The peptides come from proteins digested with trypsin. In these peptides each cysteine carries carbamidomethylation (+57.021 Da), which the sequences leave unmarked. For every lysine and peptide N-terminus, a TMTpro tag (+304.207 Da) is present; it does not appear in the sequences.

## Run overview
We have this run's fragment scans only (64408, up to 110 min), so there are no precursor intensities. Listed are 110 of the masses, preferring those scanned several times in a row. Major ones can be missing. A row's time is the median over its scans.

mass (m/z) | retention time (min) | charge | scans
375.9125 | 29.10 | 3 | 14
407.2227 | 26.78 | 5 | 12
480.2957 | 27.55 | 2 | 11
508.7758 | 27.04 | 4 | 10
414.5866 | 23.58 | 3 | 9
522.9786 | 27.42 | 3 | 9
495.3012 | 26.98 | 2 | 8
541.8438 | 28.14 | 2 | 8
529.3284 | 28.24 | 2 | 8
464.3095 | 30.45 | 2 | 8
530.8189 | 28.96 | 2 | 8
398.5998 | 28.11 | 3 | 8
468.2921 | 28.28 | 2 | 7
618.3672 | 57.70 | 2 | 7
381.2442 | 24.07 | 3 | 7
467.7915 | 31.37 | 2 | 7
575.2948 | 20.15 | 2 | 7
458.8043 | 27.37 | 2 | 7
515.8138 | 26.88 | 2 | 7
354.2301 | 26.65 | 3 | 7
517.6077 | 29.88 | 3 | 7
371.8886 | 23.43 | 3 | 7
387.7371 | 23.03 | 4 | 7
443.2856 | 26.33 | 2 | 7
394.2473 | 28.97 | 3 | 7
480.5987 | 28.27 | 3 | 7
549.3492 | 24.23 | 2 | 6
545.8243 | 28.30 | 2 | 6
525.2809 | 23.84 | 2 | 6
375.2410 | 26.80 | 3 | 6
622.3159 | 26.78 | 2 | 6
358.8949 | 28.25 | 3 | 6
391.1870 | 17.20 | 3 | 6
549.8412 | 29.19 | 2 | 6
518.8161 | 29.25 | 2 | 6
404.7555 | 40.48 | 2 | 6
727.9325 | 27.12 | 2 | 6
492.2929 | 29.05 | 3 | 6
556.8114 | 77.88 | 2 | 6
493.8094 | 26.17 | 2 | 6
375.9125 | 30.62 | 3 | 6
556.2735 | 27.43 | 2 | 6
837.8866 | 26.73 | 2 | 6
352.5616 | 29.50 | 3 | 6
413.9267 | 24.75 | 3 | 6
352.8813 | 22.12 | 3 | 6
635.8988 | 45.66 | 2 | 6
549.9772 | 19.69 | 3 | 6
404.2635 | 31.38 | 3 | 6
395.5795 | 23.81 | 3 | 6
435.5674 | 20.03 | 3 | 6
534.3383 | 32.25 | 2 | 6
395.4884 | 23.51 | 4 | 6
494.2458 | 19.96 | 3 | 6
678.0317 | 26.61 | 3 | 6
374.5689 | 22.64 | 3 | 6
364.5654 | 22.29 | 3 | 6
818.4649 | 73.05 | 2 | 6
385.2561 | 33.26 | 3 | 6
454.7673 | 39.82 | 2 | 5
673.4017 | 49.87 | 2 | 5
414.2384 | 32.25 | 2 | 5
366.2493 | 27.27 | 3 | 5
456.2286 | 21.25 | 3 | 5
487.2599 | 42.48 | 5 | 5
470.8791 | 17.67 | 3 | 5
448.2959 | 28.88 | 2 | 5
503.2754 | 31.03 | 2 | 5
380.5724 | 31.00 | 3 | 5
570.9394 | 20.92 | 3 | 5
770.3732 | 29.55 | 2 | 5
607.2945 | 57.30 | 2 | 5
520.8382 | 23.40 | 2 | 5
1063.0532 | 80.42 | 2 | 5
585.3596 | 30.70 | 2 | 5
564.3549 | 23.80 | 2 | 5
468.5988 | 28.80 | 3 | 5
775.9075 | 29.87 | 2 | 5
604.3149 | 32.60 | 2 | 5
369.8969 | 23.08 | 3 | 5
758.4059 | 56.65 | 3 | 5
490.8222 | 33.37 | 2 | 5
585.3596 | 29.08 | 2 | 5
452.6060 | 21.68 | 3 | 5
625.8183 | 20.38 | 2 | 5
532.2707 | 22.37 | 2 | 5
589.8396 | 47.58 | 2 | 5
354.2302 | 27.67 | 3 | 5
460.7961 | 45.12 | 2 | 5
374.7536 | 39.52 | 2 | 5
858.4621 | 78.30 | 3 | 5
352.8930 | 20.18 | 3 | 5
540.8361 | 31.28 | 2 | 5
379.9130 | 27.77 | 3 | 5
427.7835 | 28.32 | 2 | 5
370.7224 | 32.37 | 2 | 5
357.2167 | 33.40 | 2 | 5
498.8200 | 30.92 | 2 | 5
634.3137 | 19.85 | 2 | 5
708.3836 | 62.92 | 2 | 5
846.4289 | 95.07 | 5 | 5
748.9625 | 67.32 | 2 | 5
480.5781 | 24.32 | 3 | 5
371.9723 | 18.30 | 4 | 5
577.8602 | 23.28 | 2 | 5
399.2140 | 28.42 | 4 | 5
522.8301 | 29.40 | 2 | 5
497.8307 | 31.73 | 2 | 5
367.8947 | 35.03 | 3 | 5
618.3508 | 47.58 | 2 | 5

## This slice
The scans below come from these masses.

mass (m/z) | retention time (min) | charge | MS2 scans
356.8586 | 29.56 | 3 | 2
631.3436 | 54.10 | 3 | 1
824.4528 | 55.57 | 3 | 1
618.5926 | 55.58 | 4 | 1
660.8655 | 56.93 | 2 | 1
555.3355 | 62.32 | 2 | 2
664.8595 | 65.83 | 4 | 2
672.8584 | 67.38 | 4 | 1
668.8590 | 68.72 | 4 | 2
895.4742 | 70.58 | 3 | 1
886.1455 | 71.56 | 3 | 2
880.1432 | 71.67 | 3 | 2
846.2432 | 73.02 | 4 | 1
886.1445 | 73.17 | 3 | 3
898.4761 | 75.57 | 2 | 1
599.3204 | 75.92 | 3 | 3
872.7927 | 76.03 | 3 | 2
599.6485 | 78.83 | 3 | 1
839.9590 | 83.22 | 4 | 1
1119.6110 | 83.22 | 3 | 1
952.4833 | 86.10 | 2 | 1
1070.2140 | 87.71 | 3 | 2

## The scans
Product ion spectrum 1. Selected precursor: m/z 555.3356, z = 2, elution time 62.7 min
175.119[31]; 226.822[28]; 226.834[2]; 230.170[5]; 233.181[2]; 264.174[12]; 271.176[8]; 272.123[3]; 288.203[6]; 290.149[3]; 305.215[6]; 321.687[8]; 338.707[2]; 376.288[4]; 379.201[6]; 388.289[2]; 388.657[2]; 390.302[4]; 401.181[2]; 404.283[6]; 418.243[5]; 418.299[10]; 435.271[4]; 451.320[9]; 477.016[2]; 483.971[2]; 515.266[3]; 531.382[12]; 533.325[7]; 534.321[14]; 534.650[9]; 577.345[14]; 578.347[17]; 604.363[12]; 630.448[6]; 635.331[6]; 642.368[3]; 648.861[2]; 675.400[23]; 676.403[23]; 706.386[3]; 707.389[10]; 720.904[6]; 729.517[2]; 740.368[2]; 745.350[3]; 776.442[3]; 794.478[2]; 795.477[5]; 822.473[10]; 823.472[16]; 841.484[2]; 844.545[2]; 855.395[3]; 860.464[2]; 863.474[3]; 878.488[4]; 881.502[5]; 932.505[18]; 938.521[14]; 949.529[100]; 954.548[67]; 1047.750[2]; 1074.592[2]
Candidates:
- VEAAFIR, 99%
Fragment matches:
y1 175.12
y2-NH3 271.18
internal-EAA 272.12
y2 288.20
internal-AAF 290.15
tag ion 305.22
a1 376.29
b1 404.28
y3-NH3 418.24
y3 435.27
b2 533.33
y5 577.35
b3 604.36
b4 675.40
y6 706.39
a5 794.48
b5 822.47

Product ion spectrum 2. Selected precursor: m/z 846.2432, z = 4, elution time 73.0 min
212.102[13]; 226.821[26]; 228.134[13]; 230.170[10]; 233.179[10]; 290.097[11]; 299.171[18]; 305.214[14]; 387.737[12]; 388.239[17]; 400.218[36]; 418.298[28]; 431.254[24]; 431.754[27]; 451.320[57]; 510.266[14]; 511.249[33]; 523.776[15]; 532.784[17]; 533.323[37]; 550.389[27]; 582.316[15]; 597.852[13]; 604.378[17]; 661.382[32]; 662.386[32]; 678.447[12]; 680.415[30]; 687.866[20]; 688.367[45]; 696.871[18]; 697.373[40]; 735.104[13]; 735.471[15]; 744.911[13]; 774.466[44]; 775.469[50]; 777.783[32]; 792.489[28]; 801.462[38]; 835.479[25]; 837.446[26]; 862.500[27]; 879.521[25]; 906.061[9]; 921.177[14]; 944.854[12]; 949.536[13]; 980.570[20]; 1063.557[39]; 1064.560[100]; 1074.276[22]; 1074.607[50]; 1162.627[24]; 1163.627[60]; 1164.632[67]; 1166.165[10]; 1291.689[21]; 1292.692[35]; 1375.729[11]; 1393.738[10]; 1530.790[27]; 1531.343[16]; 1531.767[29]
Candidates:
- KAQEELAKVEYEATSGGGAVK, 99%
Fragment matches:
internal-GAV 228.13
tag ion 305.21
y6-NH3^2 388.24
y7-NH3^2 431.75
y1 451.32
y2 550.39
y10-NH3^2 582.32
b5^2 597.85
b8^3 604.38
y4 678.45
b10^3 680.42
y5 735.47
y6-NH3 775.47
b12^3 777.78
y6 792.49
b13^3 801.46
y7-NH3 862.50
y7 879.52
b8^2 906.06
b18^3 921.18
b19^3 944.85
y8 980.57
y10-NH3 1163.63
y10-NH3 isotope 1164.63
b12^2 1166.17

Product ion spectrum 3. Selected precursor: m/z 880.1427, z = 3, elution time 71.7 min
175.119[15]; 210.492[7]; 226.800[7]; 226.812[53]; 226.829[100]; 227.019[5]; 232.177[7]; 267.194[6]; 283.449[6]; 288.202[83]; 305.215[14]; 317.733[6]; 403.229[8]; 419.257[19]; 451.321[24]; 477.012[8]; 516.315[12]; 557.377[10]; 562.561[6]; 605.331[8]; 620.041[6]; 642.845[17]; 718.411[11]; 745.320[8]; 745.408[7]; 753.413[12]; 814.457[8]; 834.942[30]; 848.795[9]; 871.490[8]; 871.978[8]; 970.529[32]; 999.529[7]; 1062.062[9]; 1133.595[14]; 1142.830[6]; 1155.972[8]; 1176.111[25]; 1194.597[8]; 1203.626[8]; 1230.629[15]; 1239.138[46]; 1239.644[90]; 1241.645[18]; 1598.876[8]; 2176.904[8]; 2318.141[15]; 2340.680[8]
Candidates:
- NWID[-18.0106]KEEYPQSAAIDLR, 45%
- NWIDKE[-18.0106]EYPQSAAIDLR, 20%
- NWIDKEE[-18.0106]YPQSAAIDLR, 20%
These differ only in where the modification sits.
Fragment matches, taking the likeliest candidate:
y1 175.12
y2 288.20
tag ion 305.22
y3 403.23
b1 419.26
y4 516.32
b2 605.33
b3 718.41
y7 745.41
b7^2 753.41
b8^2 834.94
y9 970.53
b13^2 1062.06
y10 1133.60
b15^2 1176.11

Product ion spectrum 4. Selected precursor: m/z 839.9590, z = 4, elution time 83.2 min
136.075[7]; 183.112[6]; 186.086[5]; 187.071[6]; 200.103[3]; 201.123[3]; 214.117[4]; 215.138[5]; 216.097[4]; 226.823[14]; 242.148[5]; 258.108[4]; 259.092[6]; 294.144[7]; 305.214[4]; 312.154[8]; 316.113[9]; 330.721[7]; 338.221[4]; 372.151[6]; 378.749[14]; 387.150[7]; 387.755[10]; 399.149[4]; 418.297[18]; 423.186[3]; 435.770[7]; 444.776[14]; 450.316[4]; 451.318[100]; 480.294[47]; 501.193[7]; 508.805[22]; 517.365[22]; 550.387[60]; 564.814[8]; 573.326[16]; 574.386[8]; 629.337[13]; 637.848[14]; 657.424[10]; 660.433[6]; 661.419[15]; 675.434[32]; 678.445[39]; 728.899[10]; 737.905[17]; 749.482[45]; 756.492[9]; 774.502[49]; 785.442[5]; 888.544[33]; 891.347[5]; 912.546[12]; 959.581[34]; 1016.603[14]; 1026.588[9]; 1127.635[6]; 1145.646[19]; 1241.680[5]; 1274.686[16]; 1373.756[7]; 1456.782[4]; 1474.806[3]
Candidates:
- LVGTVNAGEEVTLLQTDANTNYAQVK, 99%
Fragment matches:
imm. Y 136.08
internal-TV-H2O 183.11
internal-NA 186.09
internal-GE 187.07
internal-AQ 200.10
internal-TV 201.12
internal-VN 214.12
internal-TL 215.14
internal-NT 216.10
internal-LQ 242.15
internal-AGE 258.11
internal-EE 259.09
tag ion 305.21
internal-GEE 316.11
internal-NAGE 372.15
internal-AGEE 387.15
b1 418.30
y1 451.32
b2 517.37
y2 550.39
b3 574.39
b4-H2O 657.42
y3-H2O 660.43
y3-NH3 661.42
b4 675.43
y3 678.45
y4 749.48
b5-H2O 756.49
b5 774.50
b6 888.54
y5 912.55
b7 959.58
b8 1016.60
y6 1026.59
y7 1127.64
b9 1145.65
y8 1241.68
b10 1274.69
b11 1373.76
b12-H2O 1456.78
b12 1474.81

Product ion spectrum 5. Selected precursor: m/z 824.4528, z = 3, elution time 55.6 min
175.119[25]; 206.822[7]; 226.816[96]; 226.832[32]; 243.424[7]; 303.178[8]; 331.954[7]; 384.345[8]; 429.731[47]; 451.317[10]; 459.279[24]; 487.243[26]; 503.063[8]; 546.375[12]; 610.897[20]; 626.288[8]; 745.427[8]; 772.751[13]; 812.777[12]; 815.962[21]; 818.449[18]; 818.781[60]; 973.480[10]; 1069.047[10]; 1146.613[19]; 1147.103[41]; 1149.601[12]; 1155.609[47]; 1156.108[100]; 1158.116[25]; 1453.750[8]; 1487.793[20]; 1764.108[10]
Candidates:
- KQLLEYDDVANDQRR, 90%
Fragment matches:
y1 175.12
y7^2 429.73
y3 459.28
y8^2 487.24
b4^2 546.38
b5^2 610.90
y10^2 626.29
precursor-H2O^3 818.45
precursor-NH3^3 818.78
y8 973.48

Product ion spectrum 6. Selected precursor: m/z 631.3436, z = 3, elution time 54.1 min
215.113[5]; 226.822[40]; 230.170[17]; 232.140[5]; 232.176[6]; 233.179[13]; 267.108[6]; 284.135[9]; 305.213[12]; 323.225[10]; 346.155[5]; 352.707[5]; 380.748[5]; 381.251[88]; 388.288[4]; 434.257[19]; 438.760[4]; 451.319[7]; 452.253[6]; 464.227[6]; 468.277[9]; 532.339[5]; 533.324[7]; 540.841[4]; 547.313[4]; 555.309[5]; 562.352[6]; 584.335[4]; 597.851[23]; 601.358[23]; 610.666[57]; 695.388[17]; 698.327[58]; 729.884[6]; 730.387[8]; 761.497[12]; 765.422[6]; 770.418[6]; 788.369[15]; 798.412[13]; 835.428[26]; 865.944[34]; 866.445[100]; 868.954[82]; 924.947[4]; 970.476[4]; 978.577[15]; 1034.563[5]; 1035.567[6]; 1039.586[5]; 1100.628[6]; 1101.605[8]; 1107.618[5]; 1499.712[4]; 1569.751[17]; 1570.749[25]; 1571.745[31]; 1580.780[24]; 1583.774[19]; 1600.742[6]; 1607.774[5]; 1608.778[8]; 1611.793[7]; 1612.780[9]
Candidates:
- EVNKDSFTMGR, 90%
Fragment matches:
y2-NH3 215.11
y2 232.14
tag ion 305.21
y3-NH3 346.16
b1 434.26
y4 464.23
b2 533.32
b5^2 597.85
y6 698.33
y10^2 729.88
y10^2 isotope 730.39
b8^2 765.42

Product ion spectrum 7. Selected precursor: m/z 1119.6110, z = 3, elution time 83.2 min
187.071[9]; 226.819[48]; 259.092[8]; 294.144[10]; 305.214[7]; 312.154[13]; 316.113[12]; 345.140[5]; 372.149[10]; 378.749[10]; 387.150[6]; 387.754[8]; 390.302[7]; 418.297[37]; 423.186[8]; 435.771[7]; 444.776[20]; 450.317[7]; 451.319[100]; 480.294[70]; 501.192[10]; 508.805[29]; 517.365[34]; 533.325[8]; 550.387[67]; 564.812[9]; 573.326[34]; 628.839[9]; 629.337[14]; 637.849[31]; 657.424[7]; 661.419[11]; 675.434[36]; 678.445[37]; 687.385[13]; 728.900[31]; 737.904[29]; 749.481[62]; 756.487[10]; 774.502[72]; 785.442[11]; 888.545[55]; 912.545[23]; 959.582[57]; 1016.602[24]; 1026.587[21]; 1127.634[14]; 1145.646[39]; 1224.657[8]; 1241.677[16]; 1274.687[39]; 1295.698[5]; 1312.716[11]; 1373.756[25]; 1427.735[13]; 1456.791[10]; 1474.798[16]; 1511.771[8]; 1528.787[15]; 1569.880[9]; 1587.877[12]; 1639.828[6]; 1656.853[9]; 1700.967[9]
Same neutral mass as scan 4, at another charge and at about the same time. Shared peaks include scan 4's y1, y2, y3, y4, y5, y6, y7 and y8.
Candidates:
- LVGTVNAGEEVTLLQTDANTNYAQVK, 99%
Fragment matches:
internal-GE 187.07
internal-EE 259.09
tag ion 305.21
internal-GEE 316.11
internal-QTD 345.14
internal-NAGE 372.15
internal-AGEE 387.15
a1 390.30
b1 418.30
y1 451.32
b2 517.37
y2 550.39
b4-H2O 657.42
y3-NH3 661.42
b4 675.43
y3 678.45
y4 749.48
b5-H2O 756.49
b5 774.50
b6 888.55
y5 912.55
b7 959.58
b8 1016.60
y6 1026.59
y7 1127.63
b9 1145.65
y8-NH3 1224.66
y8 1241.68
b10 1274.69
y9-NH3 1295.70
y9 1312.72
b11 1373.76
y10 1427.74
b12-H2O 1456.79
b12 1474.80
y11-NH3 1511.77
y11 1528.79
b13-H2O 1569.88
b13 1587.88
y12-NH3 1639.83
y12 1656.85
b14 1700.97

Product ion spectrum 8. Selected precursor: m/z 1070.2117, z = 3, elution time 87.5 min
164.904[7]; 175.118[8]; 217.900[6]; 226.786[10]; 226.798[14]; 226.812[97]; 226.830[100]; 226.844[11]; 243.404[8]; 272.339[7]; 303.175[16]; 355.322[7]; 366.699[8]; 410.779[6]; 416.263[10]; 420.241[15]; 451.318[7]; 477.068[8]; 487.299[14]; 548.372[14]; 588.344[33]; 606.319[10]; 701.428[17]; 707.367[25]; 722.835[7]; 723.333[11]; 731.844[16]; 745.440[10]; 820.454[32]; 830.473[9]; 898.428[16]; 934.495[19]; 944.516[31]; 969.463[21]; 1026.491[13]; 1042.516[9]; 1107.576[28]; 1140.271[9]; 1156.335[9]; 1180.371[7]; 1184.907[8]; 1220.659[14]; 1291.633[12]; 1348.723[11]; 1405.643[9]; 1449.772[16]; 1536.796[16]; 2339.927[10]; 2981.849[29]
Candidates:
- DWTINNNENGPLSTQLYNEITAIQR, 99%
Fragment matches:
y1 175.12
y2 303.18
y3 416.26
b1 420.24
y4 487.30
y5 588.34
b2 606.32
y6 701.43
b3 707.37
b4 820.45
y7 830.47
b5 934.50
y8 944.52
y9 1107.58
y10 1220.66
b8 1291.63
y11 1348.72
y12 1449.77
y13 1536.80

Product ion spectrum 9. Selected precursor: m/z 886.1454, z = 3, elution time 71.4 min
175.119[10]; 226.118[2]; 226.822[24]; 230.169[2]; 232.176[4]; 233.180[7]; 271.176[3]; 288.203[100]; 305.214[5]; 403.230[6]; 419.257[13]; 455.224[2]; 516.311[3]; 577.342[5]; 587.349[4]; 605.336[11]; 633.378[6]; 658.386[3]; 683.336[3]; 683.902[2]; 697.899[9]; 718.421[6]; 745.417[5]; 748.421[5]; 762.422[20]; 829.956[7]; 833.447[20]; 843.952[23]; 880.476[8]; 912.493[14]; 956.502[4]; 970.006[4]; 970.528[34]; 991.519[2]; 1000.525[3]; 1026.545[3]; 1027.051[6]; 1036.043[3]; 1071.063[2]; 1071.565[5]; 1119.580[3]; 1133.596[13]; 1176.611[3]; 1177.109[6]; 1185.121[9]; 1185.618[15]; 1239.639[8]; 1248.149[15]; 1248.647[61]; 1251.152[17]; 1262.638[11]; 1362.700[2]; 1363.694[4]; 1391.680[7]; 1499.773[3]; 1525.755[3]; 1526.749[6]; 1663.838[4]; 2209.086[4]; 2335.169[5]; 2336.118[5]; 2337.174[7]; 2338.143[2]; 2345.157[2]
Candidates:
- NWIDKEEYPQSAAIDLR, 99%
Fragment matches:
y1 175.12
internal-PQ 226.12
y2-NH3 271.18
y2 288.20
tag ion 305.21
y3 403.23
b1 419.26
internal-PQSAA 455.22
y4 516.31
a2 577.34
y5 587.35
b2 605.34
b5^2 633.38
y6 658.39
b6^2 697.90
b3 718.42
y7 745.42
b7^2 762.42
b4 833.45
b8^2 843.95
precursor-NH3^3 880.48
y13^2 912.49
b10^2 956.50
y14^2 970.01
y9 970.53
b11-NH3^2 991.52
y15^2 1026.55
y15^2 isotope 1027.05
b13^2 1071.06
b13^2 isotope 1071.57
y16^2 1119.58
y10 1133.60
b15-NH3^2 1176.61
b15-NH3^2 isotope 1177.11
b15^2 1185.12
b15^2 isotope 1185.62
y11 1262.64
y12 1391.68

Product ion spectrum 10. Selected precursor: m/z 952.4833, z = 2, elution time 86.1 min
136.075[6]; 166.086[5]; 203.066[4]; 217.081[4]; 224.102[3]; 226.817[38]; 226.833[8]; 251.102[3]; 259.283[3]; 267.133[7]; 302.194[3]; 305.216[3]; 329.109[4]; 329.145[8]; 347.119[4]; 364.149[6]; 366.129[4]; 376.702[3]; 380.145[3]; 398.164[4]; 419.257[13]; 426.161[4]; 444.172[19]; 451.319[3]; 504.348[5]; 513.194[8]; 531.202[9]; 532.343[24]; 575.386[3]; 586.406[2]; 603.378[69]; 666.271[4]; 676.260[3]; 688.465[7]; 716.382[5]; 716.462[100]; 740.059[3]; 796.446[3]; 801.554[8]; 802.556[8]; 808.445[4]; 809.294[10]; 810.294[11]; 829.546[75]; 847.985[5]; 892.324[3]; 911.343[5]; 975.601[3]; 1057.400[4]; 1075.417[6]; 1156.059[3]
Candidates:
- NLALLPSGSDSYDTF, 99%
Fragment matches:
imm. Y 136.08
y1 166.09
internal-SD 203.07
internal-DT 217.08
internal-SY 251.10
y2 267.13
tag ion 305.22
internal-PSGS 329.15
internal-SGSD 347.12
y3-H2O 364.15
internal-DSY 366.13
internal-YDT 380.15
b1 419.26
internal-PSGSD 444.17
a2 504.35
internal-PSGSDS 531.20
b2 532.34
a3 575.39
b3 603.38
a4 688.47
b4 716.46
a5 801.55
b5 829.55
y10 1075.42

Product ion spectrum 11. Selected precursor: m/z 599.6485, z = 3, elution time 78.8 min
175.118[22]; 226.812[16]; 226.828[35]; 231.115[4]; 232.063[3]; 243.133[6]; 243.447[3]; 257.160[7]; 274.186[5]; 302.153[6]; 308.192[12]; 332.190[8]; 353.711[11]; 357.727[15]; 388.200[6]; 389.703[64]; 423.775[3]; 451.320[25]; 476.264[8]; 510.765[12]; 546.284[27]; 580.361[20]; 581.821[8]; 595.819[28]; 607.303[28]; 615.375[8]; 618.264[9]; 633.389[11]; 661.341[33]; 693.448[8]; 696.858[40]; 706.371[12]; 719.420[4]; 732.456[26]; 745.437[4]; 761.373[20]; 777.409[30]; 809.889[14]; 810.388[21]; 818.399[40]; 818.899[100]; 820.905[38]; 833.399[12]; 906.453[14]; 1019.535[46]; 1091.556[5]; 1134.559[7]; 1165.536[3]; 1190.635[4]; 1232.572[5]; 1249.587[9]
Candidates:
- SRDDLQ[+0.9840]AVMAMVR, 99%
Fragment matches:
y1 175.12
internal-VM 231.12
internal-LQ[+0.9840] 243.13
y2-NH3 257.16
y2 274.19
internal-AVM 302.15
b3^2 332.19
y3-NH3 388.20
b4^2 389.70
y4 476.26
b6^2 510.77
b7^2 546.28
b8^2 595.82
y5 607.30
b9^2 661.34
b10^2 696.86
y6 706.37
b4-NH3 761.37
y7 777.41
y8 906.45
y9 1019.54
b7 1091.56
y10 1134.56
b8 1190.64
y11-NH3 1232.57
y11 1249.59

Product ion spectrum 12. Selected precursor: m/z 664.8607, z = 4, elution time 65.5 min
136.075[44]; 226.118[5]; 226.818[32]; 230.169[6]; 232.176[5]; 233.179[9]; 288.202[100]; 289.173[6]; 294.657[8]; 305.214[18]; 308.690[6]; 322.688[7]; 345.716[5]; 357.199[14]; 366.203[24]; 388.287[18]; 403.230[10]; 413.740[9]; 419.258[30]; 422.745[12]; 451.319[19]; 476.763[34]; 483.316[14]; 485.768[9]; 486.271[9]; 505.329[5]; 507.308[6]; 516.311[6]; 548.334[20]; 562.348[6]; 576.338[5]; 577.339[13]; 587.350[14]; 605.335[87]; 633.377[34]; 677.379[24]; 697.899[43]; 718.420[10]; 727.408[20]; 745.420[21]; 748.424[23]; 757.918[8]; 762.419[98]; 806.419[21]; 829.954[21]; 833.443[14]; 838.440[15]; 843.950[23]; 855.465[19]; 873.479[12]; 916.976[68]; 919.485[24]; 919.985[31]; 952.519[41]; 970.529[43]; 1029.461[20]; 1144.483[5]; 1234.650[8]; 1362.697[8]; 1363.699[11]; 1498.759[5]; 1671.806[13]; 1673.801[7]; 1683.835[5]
Same neutral mass as scan 9, in a different charge state, but 6 min earlier. Recurring here: that scan's b7^2, b8^2, y2, y3, y4, y5, y7 and y9.
Candidates:
- NWIDKEEYPQSAAIDLR, 99%
Fragment matches:
imm. Y 136.08
internal-PQ 226.12
y2 288.20
tag ion 305.21
y3 403.23
b1 419.26
y9-H2O^2 476.76
y9^2 485.77
y9^2 isotope 486.27
y4 516.31
internal-DK 548.33
internal-KE 562.35
a2 577.34
y5 587.35
b2 605.34
b5^2 633.38
internal-DKE 677.38
b6^2 697.90
b3 718.42
y7-H2O 727.41
y7 745.42
b7^2 762.42
internal-DKEE 806.42
b4 833.44
b8^2 843.95
y8-H2O 855.47
y8 873.48
y9-H2O 952.52
y9 970.53

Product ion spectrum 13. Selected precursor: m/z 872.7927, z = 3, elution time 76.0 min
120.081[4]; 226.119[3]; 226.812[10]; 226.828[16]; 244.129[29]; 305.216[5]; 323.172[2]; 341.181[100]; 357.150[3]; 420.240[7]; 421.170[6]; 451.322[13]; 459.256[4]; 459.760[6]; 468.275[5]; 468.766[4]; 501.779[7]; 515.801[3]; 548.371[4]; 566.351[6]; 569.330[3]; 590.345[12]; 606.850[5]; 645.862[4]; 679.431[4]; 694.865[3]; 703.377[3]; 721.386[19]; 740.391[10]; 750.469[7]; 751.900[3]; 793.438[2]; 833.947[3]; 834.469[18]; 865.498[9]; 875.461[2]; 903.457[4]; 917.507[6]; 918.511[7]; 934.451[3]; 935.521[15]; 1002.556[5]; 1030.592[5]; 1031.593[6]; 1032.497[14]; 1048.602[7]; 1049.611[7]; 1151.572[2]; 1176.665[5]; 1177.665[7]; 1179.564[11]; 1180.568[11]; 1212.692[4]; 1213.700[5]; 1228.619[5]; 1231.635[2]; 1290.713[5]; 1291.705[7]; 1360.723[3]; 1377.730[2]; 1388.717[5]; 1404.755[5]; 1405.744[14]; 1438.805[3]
Candidates:
- YTGNYEFPQPLHDALDK, 99%
Fragment matches:
imm. F 120.08
tag ion 305.22
internal-PQP 323.17
y1 451.32
b1 468.28
y6^2 501.78
y2 566.35
b2 569.33
y8^2 606.85
y3 679.43
b4 740.39
y4 750.47
y5 865.50
a5 875.46
b5 903.46
y6 1002.56
b6 1032.50
a7 1151.57
b7 1179.56
b7 isotope 1180.57
y8 1212.69
y8 isotope 1213.70

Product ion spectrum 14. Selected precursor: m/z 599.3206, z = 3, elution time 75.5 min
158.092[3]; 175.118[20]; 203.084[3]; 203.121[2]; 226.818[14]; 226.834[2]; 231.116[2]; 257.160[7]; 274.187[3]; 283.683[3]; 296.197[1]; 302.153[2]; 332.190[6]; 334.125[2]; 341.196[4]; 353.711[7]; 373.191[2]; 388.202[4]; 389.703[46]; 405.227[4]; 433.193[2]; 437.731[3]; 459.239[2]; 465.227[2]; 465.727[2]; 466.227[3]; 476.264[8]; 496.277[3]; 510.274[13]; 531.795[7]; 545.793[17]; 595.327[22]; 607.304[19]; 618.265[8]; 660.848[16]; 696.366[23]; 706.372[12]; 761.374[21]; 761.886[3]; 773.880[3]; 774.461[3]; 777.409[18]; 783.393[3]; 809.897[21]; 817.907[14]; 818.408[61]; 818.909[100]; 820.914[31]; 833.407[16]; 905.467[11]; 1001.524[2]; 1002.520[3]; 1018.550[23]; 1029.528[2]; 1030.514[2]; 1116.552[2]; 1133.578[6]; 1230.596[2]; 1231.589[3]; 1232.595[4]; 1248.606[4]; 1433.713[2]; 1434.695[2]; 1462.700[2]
Compared with scan 11, this peptide measures about 0.98 Da lighter. The peaks in common include that scan's b3^2, b4^2, y1, y2, y4, y5, y6 and y7. Moved by the same mass, divided by the ion's charge: scan 11's b6^2 to 510.27, b7^2 to 545.79, b8^2 to 595.33, b9^2 to 660.85, b10^2 to 696.37.
Candidates:
- SRDDLQAVMAMVR, 99%
Fragment matches:
y1-NH3 158.09
y1 175.12
internal-MA 203.08
internal-VM-CO 203.12
internal-VM 231.12
y2-NH3 257.16
y2 274.19
internal-AVM 302.15
b3^2 332.19
internal-MAM 334.13
internal-AVMA 373.19
y3-NH3 388.20
b4^2 389.70
y3 405.23
internal-VMAM 433.19
b5-NH3^2 437.73
y4-NH3 459.24
y4 476.26
b6^2 510.27
b7^2 545.79
b8^2 595.33
y5 607.30
b9^2 660.85
b10^2 696.37
y6 706.37
b4-NH3 761.37
b11^2 761.89
y7 777.41
y8 905.47
b6-H2O 1001.52
b6-NH3 1002.52
y9 1018.55
y10-NH3 1116.55
y10 1133.58
y11-H2O 1230.60
y11-NH3 1231.59
y11-NH3 isotope 1232.60
y11 1248.61

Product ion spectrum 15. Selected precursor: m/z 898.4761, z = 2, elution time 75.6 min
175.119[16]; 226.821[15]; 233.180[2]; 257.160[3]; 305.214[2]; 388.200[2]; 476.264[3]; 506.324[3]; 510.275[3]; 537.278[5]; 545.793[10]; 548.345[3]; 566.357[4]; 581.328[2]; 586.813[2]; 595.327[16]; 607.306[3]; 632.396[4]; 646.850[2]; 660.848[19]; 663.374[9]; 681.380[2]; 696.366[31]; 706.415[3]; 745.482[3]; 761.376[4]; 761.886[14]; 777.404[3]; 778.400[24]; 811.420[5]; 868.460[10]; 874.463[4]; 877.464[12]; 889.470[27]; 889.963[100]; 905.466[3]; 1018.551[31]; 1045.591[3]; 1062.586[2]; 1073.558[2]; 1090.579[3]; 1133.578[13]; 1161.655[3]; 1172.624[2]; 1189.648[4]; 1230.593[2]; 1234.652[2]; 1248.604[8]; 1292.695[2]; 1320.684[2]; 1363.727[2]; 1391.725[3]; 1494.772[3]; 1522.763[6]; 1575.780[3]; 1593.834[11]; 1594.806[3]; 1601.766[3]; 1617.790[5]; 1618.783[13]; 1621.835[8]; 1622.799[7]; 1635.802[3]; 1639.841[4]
Same neutral mass as scan 14, at another charge and at about the same time. Shared peaks include that scan's y1, y4, y5, y7, y8, y9, y10 and y11.
Candidates:
- SRDDLQAVMAMVR, 99%
Fragment matches:
y1 175.12
y2-NH3 257.16
tag ion 305.21
y3-NH3 388.20
y4 476.26
b6^2 510.28
b7-NH3^2 537.28
b7^2 545.79
b2 548.35
b8-NH3^2 586.81
b8^2 595.33
y5 607.31
b9^2 660.85
b3 663.37
b10^2 696.37
b4-NH3 761.38
b11^2 761.89
y7 777.40
b4 778.40
b12^2 811.42
b5-NH3 874.46
precursor-H2O^2 889.47
precursor-NH3^2 889.96
y8 905.47
y9 1018.55
a7 1062.59
b7-NH3 1073.56
b7 1090.58
y10 1133.58
a8 1161.66
b8-NH3 1172.62
b8 1189.65
y11-H2O 1230.59
y11 1248.60
a9 1292.70
b9 1320.68
a10 1363.73
b10 1391.73
a11 1494.77
b11 1522.76
a12 1593.83
b12 1621.84

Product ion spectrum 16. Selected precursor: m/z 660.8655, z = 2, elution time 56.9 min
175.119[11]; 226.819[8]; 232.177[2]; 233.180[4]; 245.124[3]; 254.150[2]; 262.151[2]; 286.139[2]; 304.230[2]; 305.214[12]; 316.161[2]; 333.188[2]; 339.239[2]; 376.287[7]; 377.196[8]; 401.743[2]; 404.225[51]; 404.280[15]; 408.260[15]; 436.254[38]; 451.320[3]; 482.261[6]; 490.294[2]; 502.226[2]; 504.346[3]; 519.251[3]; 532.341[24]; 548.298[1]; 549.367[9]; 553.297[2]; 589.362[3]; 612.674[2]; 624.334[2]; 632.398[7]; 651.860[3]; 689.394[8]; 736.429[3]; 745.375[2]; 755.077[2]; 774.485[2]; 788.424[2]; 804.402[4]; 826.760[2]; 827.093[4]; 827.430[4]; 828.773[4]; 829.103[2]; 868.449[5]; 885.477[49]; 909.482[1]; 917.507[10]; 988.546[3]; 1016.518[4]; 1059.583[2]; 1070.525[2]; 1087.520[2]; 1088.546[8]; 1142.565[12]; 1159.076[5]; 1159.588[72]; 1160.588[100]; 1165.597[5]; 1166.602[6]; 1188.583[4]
Candidates:
- MPVGIDAASR, 99%
Fragment matches:
y1 175.12
y2-NH3 245.12
internal-PVG 254.15
y2 262.15
internal-GID 286.14
tag ion 305.21
y3-NH3 316.16
y3 333.19
y4 404.23
a1 408.26
b1 436.25
internal-PVGID 482.26
y5-NH3 502.23
y5 519.25
internal-PVGIDA 553.30
precursor-H2O^2 651.86
b4 689.39
y8 788.42
y9-NH3 868.45
y9 885.48
b6 917.51
b7 988.55
b8 1059.58

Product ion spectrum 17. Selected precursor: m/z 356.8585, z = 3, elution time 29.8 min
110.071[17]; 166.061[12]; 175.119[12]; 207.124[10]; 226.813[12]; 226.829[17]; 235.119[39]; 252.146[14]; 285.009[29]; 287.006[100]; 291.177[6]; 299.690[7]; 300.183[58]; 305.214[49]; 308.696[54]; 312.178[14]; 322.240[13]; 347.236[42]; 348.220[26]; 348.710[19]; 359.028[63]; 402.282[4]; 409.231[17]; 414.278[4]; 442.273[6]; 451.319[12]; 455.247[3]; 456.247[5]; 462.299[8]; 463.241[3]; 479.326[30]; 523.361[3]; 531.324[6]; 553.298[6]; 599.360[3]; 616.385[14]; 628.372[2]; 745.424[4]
Candidates: unassigned

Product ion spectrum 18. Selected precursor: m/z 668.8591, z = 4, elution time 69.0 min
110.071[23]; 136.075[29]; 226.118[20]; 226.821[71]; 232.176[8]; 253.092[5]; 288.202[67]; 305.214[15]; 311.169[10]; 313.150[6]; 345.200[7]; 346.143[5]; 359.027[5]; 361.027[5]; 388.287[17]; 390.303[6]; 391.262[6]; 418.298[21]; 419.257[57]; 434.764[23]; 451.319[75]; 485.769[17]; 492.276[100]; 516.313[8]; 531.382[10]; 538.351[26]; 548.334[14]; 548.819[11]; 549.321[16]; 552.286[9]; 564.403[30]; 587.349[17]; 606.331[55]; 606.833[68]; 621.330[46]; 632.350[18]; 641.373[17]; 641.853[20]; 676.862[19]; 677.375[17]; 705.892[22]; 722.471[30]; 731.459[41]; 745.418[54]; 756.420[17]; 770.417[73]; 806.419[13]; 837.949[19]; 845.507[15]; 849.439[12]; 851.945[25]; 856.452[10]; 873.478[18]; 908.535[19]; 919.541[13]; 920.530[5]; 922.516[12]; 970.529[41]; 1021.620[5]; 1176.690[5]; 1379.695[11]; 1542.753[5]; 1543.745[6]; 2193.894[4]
Relative to scan 9, this peptide measures about 15.99 Da heavier. The peaks in common include scan 9's b1, y2, y4, y5, y7 and y9. Moved by the same mass, divided by the ion's charge: scan 9's b2 to 621.33, b4 to 849.44, b5^2 to 641.37, b6^2 to 705.89, b7^2 to 770.42.
Candidates:
- NW[+15.9949]IDKEEYPQSAAIDLR, 90%
Fragment matches:
imm. Y 136.08
y2 288.20
tag ion 305.21
internal-PQS 313.15
a1 391.26
b1 419.26
y9^2 485.77
y4 516.31
y5 587.35
b2 621.33
b5^2 641.37
internal-DKE 677.38
b6^2 705.89
y7 745.42
b7^2 770.42
internal-DKEE 806.42
b4 849.44
b8^2 851.95
y8-NH3 856.45
y8 873.48
y9 970.53

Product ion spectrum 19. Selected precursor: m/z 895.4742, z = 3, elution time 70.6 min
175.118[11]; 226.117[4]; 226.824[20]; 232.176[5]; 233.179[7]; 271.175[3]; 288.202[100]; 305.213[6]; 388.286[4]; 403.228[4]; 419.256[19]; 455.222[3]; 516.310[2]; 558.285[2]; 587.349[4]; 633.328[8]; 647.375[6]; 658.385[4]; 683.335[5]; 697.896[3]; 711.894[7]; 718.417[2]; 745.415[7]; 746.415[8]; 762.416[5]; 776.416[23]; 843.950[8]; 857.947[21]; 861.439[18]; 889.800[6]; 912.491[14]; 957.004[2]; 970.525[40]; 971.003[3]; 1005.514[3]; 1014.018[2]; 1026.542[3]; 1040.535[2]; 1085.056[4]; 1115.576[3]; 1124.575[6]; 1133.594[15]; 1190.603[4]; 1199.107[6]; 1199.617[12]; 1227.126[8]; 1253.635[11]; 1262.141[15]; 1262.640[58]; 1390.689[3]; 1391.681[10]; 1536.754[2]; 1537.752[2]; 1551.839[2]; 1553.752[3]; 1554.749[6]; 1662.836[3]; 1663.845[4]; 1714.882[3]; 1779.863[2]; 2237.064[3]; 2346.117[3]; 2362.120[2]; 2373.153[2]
Candidates: not identified

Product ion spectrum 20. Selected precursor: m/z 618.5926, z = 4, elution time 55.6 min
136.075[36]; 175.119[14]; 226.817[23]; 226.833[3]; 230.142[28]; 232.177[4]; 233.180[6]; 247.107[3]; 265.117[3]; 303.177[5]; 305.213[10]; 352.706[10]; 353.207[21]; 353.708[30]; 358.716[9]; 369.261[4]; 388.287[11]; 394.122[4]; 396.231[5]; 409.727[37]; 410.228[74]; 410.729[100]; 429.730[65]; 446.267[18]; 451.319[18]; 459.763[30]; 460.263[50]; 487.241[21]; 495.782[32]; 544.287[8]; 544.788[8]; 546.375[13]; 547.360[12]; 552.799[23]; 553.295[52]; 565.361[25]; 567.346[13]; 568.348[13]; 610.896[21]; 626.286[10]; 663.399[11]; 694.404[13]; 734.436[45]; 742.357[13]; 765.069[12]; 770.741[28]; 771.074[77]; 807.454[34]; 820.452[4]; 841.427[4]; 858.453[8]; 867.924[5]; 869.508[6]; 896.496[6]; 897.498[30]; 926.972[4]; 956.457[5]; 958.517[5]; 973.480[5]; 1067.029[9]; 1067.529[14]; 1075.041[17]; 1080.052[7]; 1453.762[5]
Same neutral mass as scan 5, at another charge and at about the same time. The peaks in common include scan 5's b4^2, b5^2, y1, y7^2, y8, y8^2 and y10^2.
Candidates:
- KQLLEYDDVANDQRR, 98%
Fragment matches:
imm. Y 136.08
y1 175.12
y3^2 230.14
tag ion 305.21
b1^2 369.26
internal-YDD 394.12
y7^2 429.73
y8^2 487.24
b4^2 546.38
b5^2 610.90
y10^2 626.29
y6-NH3 742.36
b8^2 807.45
y7-NH3 841.43
y7 858.45
y14^2 867.92
y8-NH3 956.46
y8 973.48
Another precursor seems to contribute: TIGSAYYTENK/3 at m/z 619.01, with y1 451.32, y2 565.36, b4 663.40, y3 694.40, b5 734.44, b6 897.50, y5 958.52

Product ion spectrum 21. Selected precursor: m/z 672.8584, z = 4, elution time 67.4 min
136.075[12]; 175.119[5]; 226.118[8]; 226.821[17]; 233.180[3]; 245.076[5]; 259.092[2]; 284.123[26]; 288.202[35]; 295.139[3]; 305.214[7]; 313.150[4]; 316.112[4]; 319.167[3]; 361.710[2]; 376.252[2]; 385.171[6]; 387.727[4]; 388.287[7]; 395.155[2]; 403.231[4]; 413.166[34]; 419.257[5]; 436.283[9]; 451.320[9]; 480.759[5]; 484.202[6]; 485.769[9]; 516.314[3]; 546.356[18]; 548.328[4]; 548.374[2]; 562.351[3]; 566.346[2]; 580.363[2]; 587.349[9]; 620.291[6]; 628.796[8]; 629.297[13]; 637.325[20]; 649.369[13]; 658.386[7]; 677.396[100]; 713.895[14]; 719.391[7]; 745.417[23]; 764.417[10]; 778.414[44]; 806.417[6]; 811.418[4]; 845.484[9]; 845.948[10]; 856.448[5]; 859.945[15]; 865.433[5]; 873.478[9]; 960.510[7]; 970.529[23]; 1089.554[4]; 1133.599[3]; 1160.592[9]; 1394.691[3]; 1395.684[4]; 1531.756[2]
Relative to scan 9, this peptide measures about 31.99 Da heavier. The peaks in common include that scan's y2, y3, y4, y5, y6, y7, y9 and y10. Moved by the same mass, divided by the ion's charge: that scan's b2 to 637.33, b4 to 865.43, b5^2 to 649.37, b6^2 to 713.90, b7^2 to 778.41.
Candidates:
- NW[+31.9898]IDKEEYPQSAAIDLR, 90%
Fragment matches:
imm. Y 136.08
y1 175.12
internal-PQ 226.12
internal-EE 259.09
y2 288.20
internal-PQS-H2O 295.14
tag ion 305.21
internal-PQS 313.15
y3 403.23
b1 419.26
y9^2 485.77
y4 516.31
internal-KE 562.35
y5 587.35
b2 637.33
b5^2 649.37
y6 658.39
b6^2 713.90
y7 745.42
b7^2 778.41
internal-DKEE 806.42
y8-NH3 856.45
b8^2 859.95
b4 865.43
y8 873.48
y9 970.53
y10 1133.60

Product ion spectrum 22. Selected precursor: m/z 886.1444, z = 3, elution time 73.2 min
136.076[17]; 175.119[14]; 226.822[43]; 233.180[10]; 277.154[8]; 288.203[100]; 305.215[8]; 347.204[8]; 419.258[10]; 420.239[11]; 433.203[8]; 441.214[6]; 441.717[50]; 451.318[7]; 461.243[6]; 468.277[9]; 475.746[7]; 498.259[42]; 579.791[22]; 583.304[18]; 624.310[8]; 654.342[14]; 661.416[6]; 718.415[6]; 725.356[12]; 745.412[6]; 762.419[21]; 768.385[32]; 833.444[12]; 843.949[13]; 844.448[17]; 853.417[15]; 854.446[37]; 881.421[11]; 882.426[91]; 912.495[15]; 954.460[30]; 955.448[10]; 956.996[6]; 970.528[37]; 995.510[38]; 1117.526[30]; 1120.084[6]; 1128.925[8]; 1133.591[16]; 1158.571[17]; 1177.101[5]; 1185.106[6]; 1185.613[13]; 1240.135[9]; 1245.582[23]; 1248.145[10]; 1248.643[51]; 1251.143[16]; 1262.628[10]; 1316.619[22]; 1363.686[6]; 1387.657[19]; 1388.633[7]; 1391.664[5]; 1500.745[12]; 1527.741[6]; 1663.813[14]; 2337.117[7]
Same neutral mass as scan 12, at another charge, but 8 min later. Recurring here: scan 12's b1, b3, b4, b7^2, b8^2, y2, y7 and y9.
Candidates:
- NWIDKEEYPQSAAIDLR, 99%
Fragment matches:
imm. Y 136.08
y1 175.12
y2 288.20
tag ion 305.22
b1 419.26
internal-IDK 661.42
b3 718.42
y7 745.41
b7^2 762.42
b4 833.44
b8^2 843.95
b8^2 isotope 844.45
y13^2 912.50
y9 970.53
y10 1133.59
b15^2 1185.11
b15^2 isotope 1185.61
y11 1262.63
y12 1391.66
Another precursor seems to contribute: YDANNIYLAAQYTQTYNATR/3 at m/z 886.78, with y3 347.20, y4 461.24, b2 583.30, y5 624.31, b3 654.34, y6 725.36, b4 768.39, y7 853.42, b5 882.43, y8 954.46, b6 995.51, y9 1117.53, b7 1158.57, y10 1245.58, y11 1316.62, y12 1387.66, y13 1500.75

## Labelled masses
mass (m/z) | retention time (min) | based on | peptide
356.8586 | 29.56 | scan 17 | unlabelled
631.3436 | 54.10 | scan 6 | EVNKDSFTMGR
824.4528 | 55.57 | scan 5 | KQLLEYDDVANDQRR
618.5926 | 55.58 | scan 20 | KQLLEYDDVANDQRR
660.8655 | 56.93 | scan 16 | MPVGIDAASR
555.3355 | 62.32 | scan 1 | VEAAFIR
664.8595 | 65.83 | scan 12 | NWIDKEEYPQSAAIDLR
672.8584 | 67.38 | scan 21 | NW[+31.9898]IDKEEYPQSAAIDLR
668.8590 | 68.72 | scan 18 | NW[+15.9949]IDKEEYPQSAAIDLR
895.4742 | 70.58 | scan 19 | unlabelled
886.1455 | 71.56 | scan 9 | NWIDKEEYPQSAAIDLR
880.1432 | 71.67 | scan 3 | NWID[-18.0106]KEEYPQSAAIDLR (site uncertain)
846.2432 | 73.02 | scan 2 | KAQEELAKVEYEATSGGGAVK
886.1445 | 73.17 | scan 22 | NWIDKEEYPQSAAIDLR
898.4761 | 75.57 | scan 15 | SRDDLQAVMAMVR
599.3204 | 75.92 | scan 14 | SRDDLQAVMAMVR
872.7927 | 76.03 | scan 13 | YTGNYEFPQPLHDALDK
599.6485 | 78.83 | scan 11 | SRDDLQ[+0.9840]AVMAMVR
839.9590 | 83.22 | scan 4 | LVGTVNAGEEVTLLQTDANTNYAQVK
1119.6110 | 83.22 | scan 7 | LVGTVNAGEEVTLLQTDANTNYAQVK
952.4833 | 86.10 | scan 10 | NLALLPSGSDSYDTF
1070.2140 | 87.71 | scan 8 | DWTINNNENGPLSTQLYNEITAIQR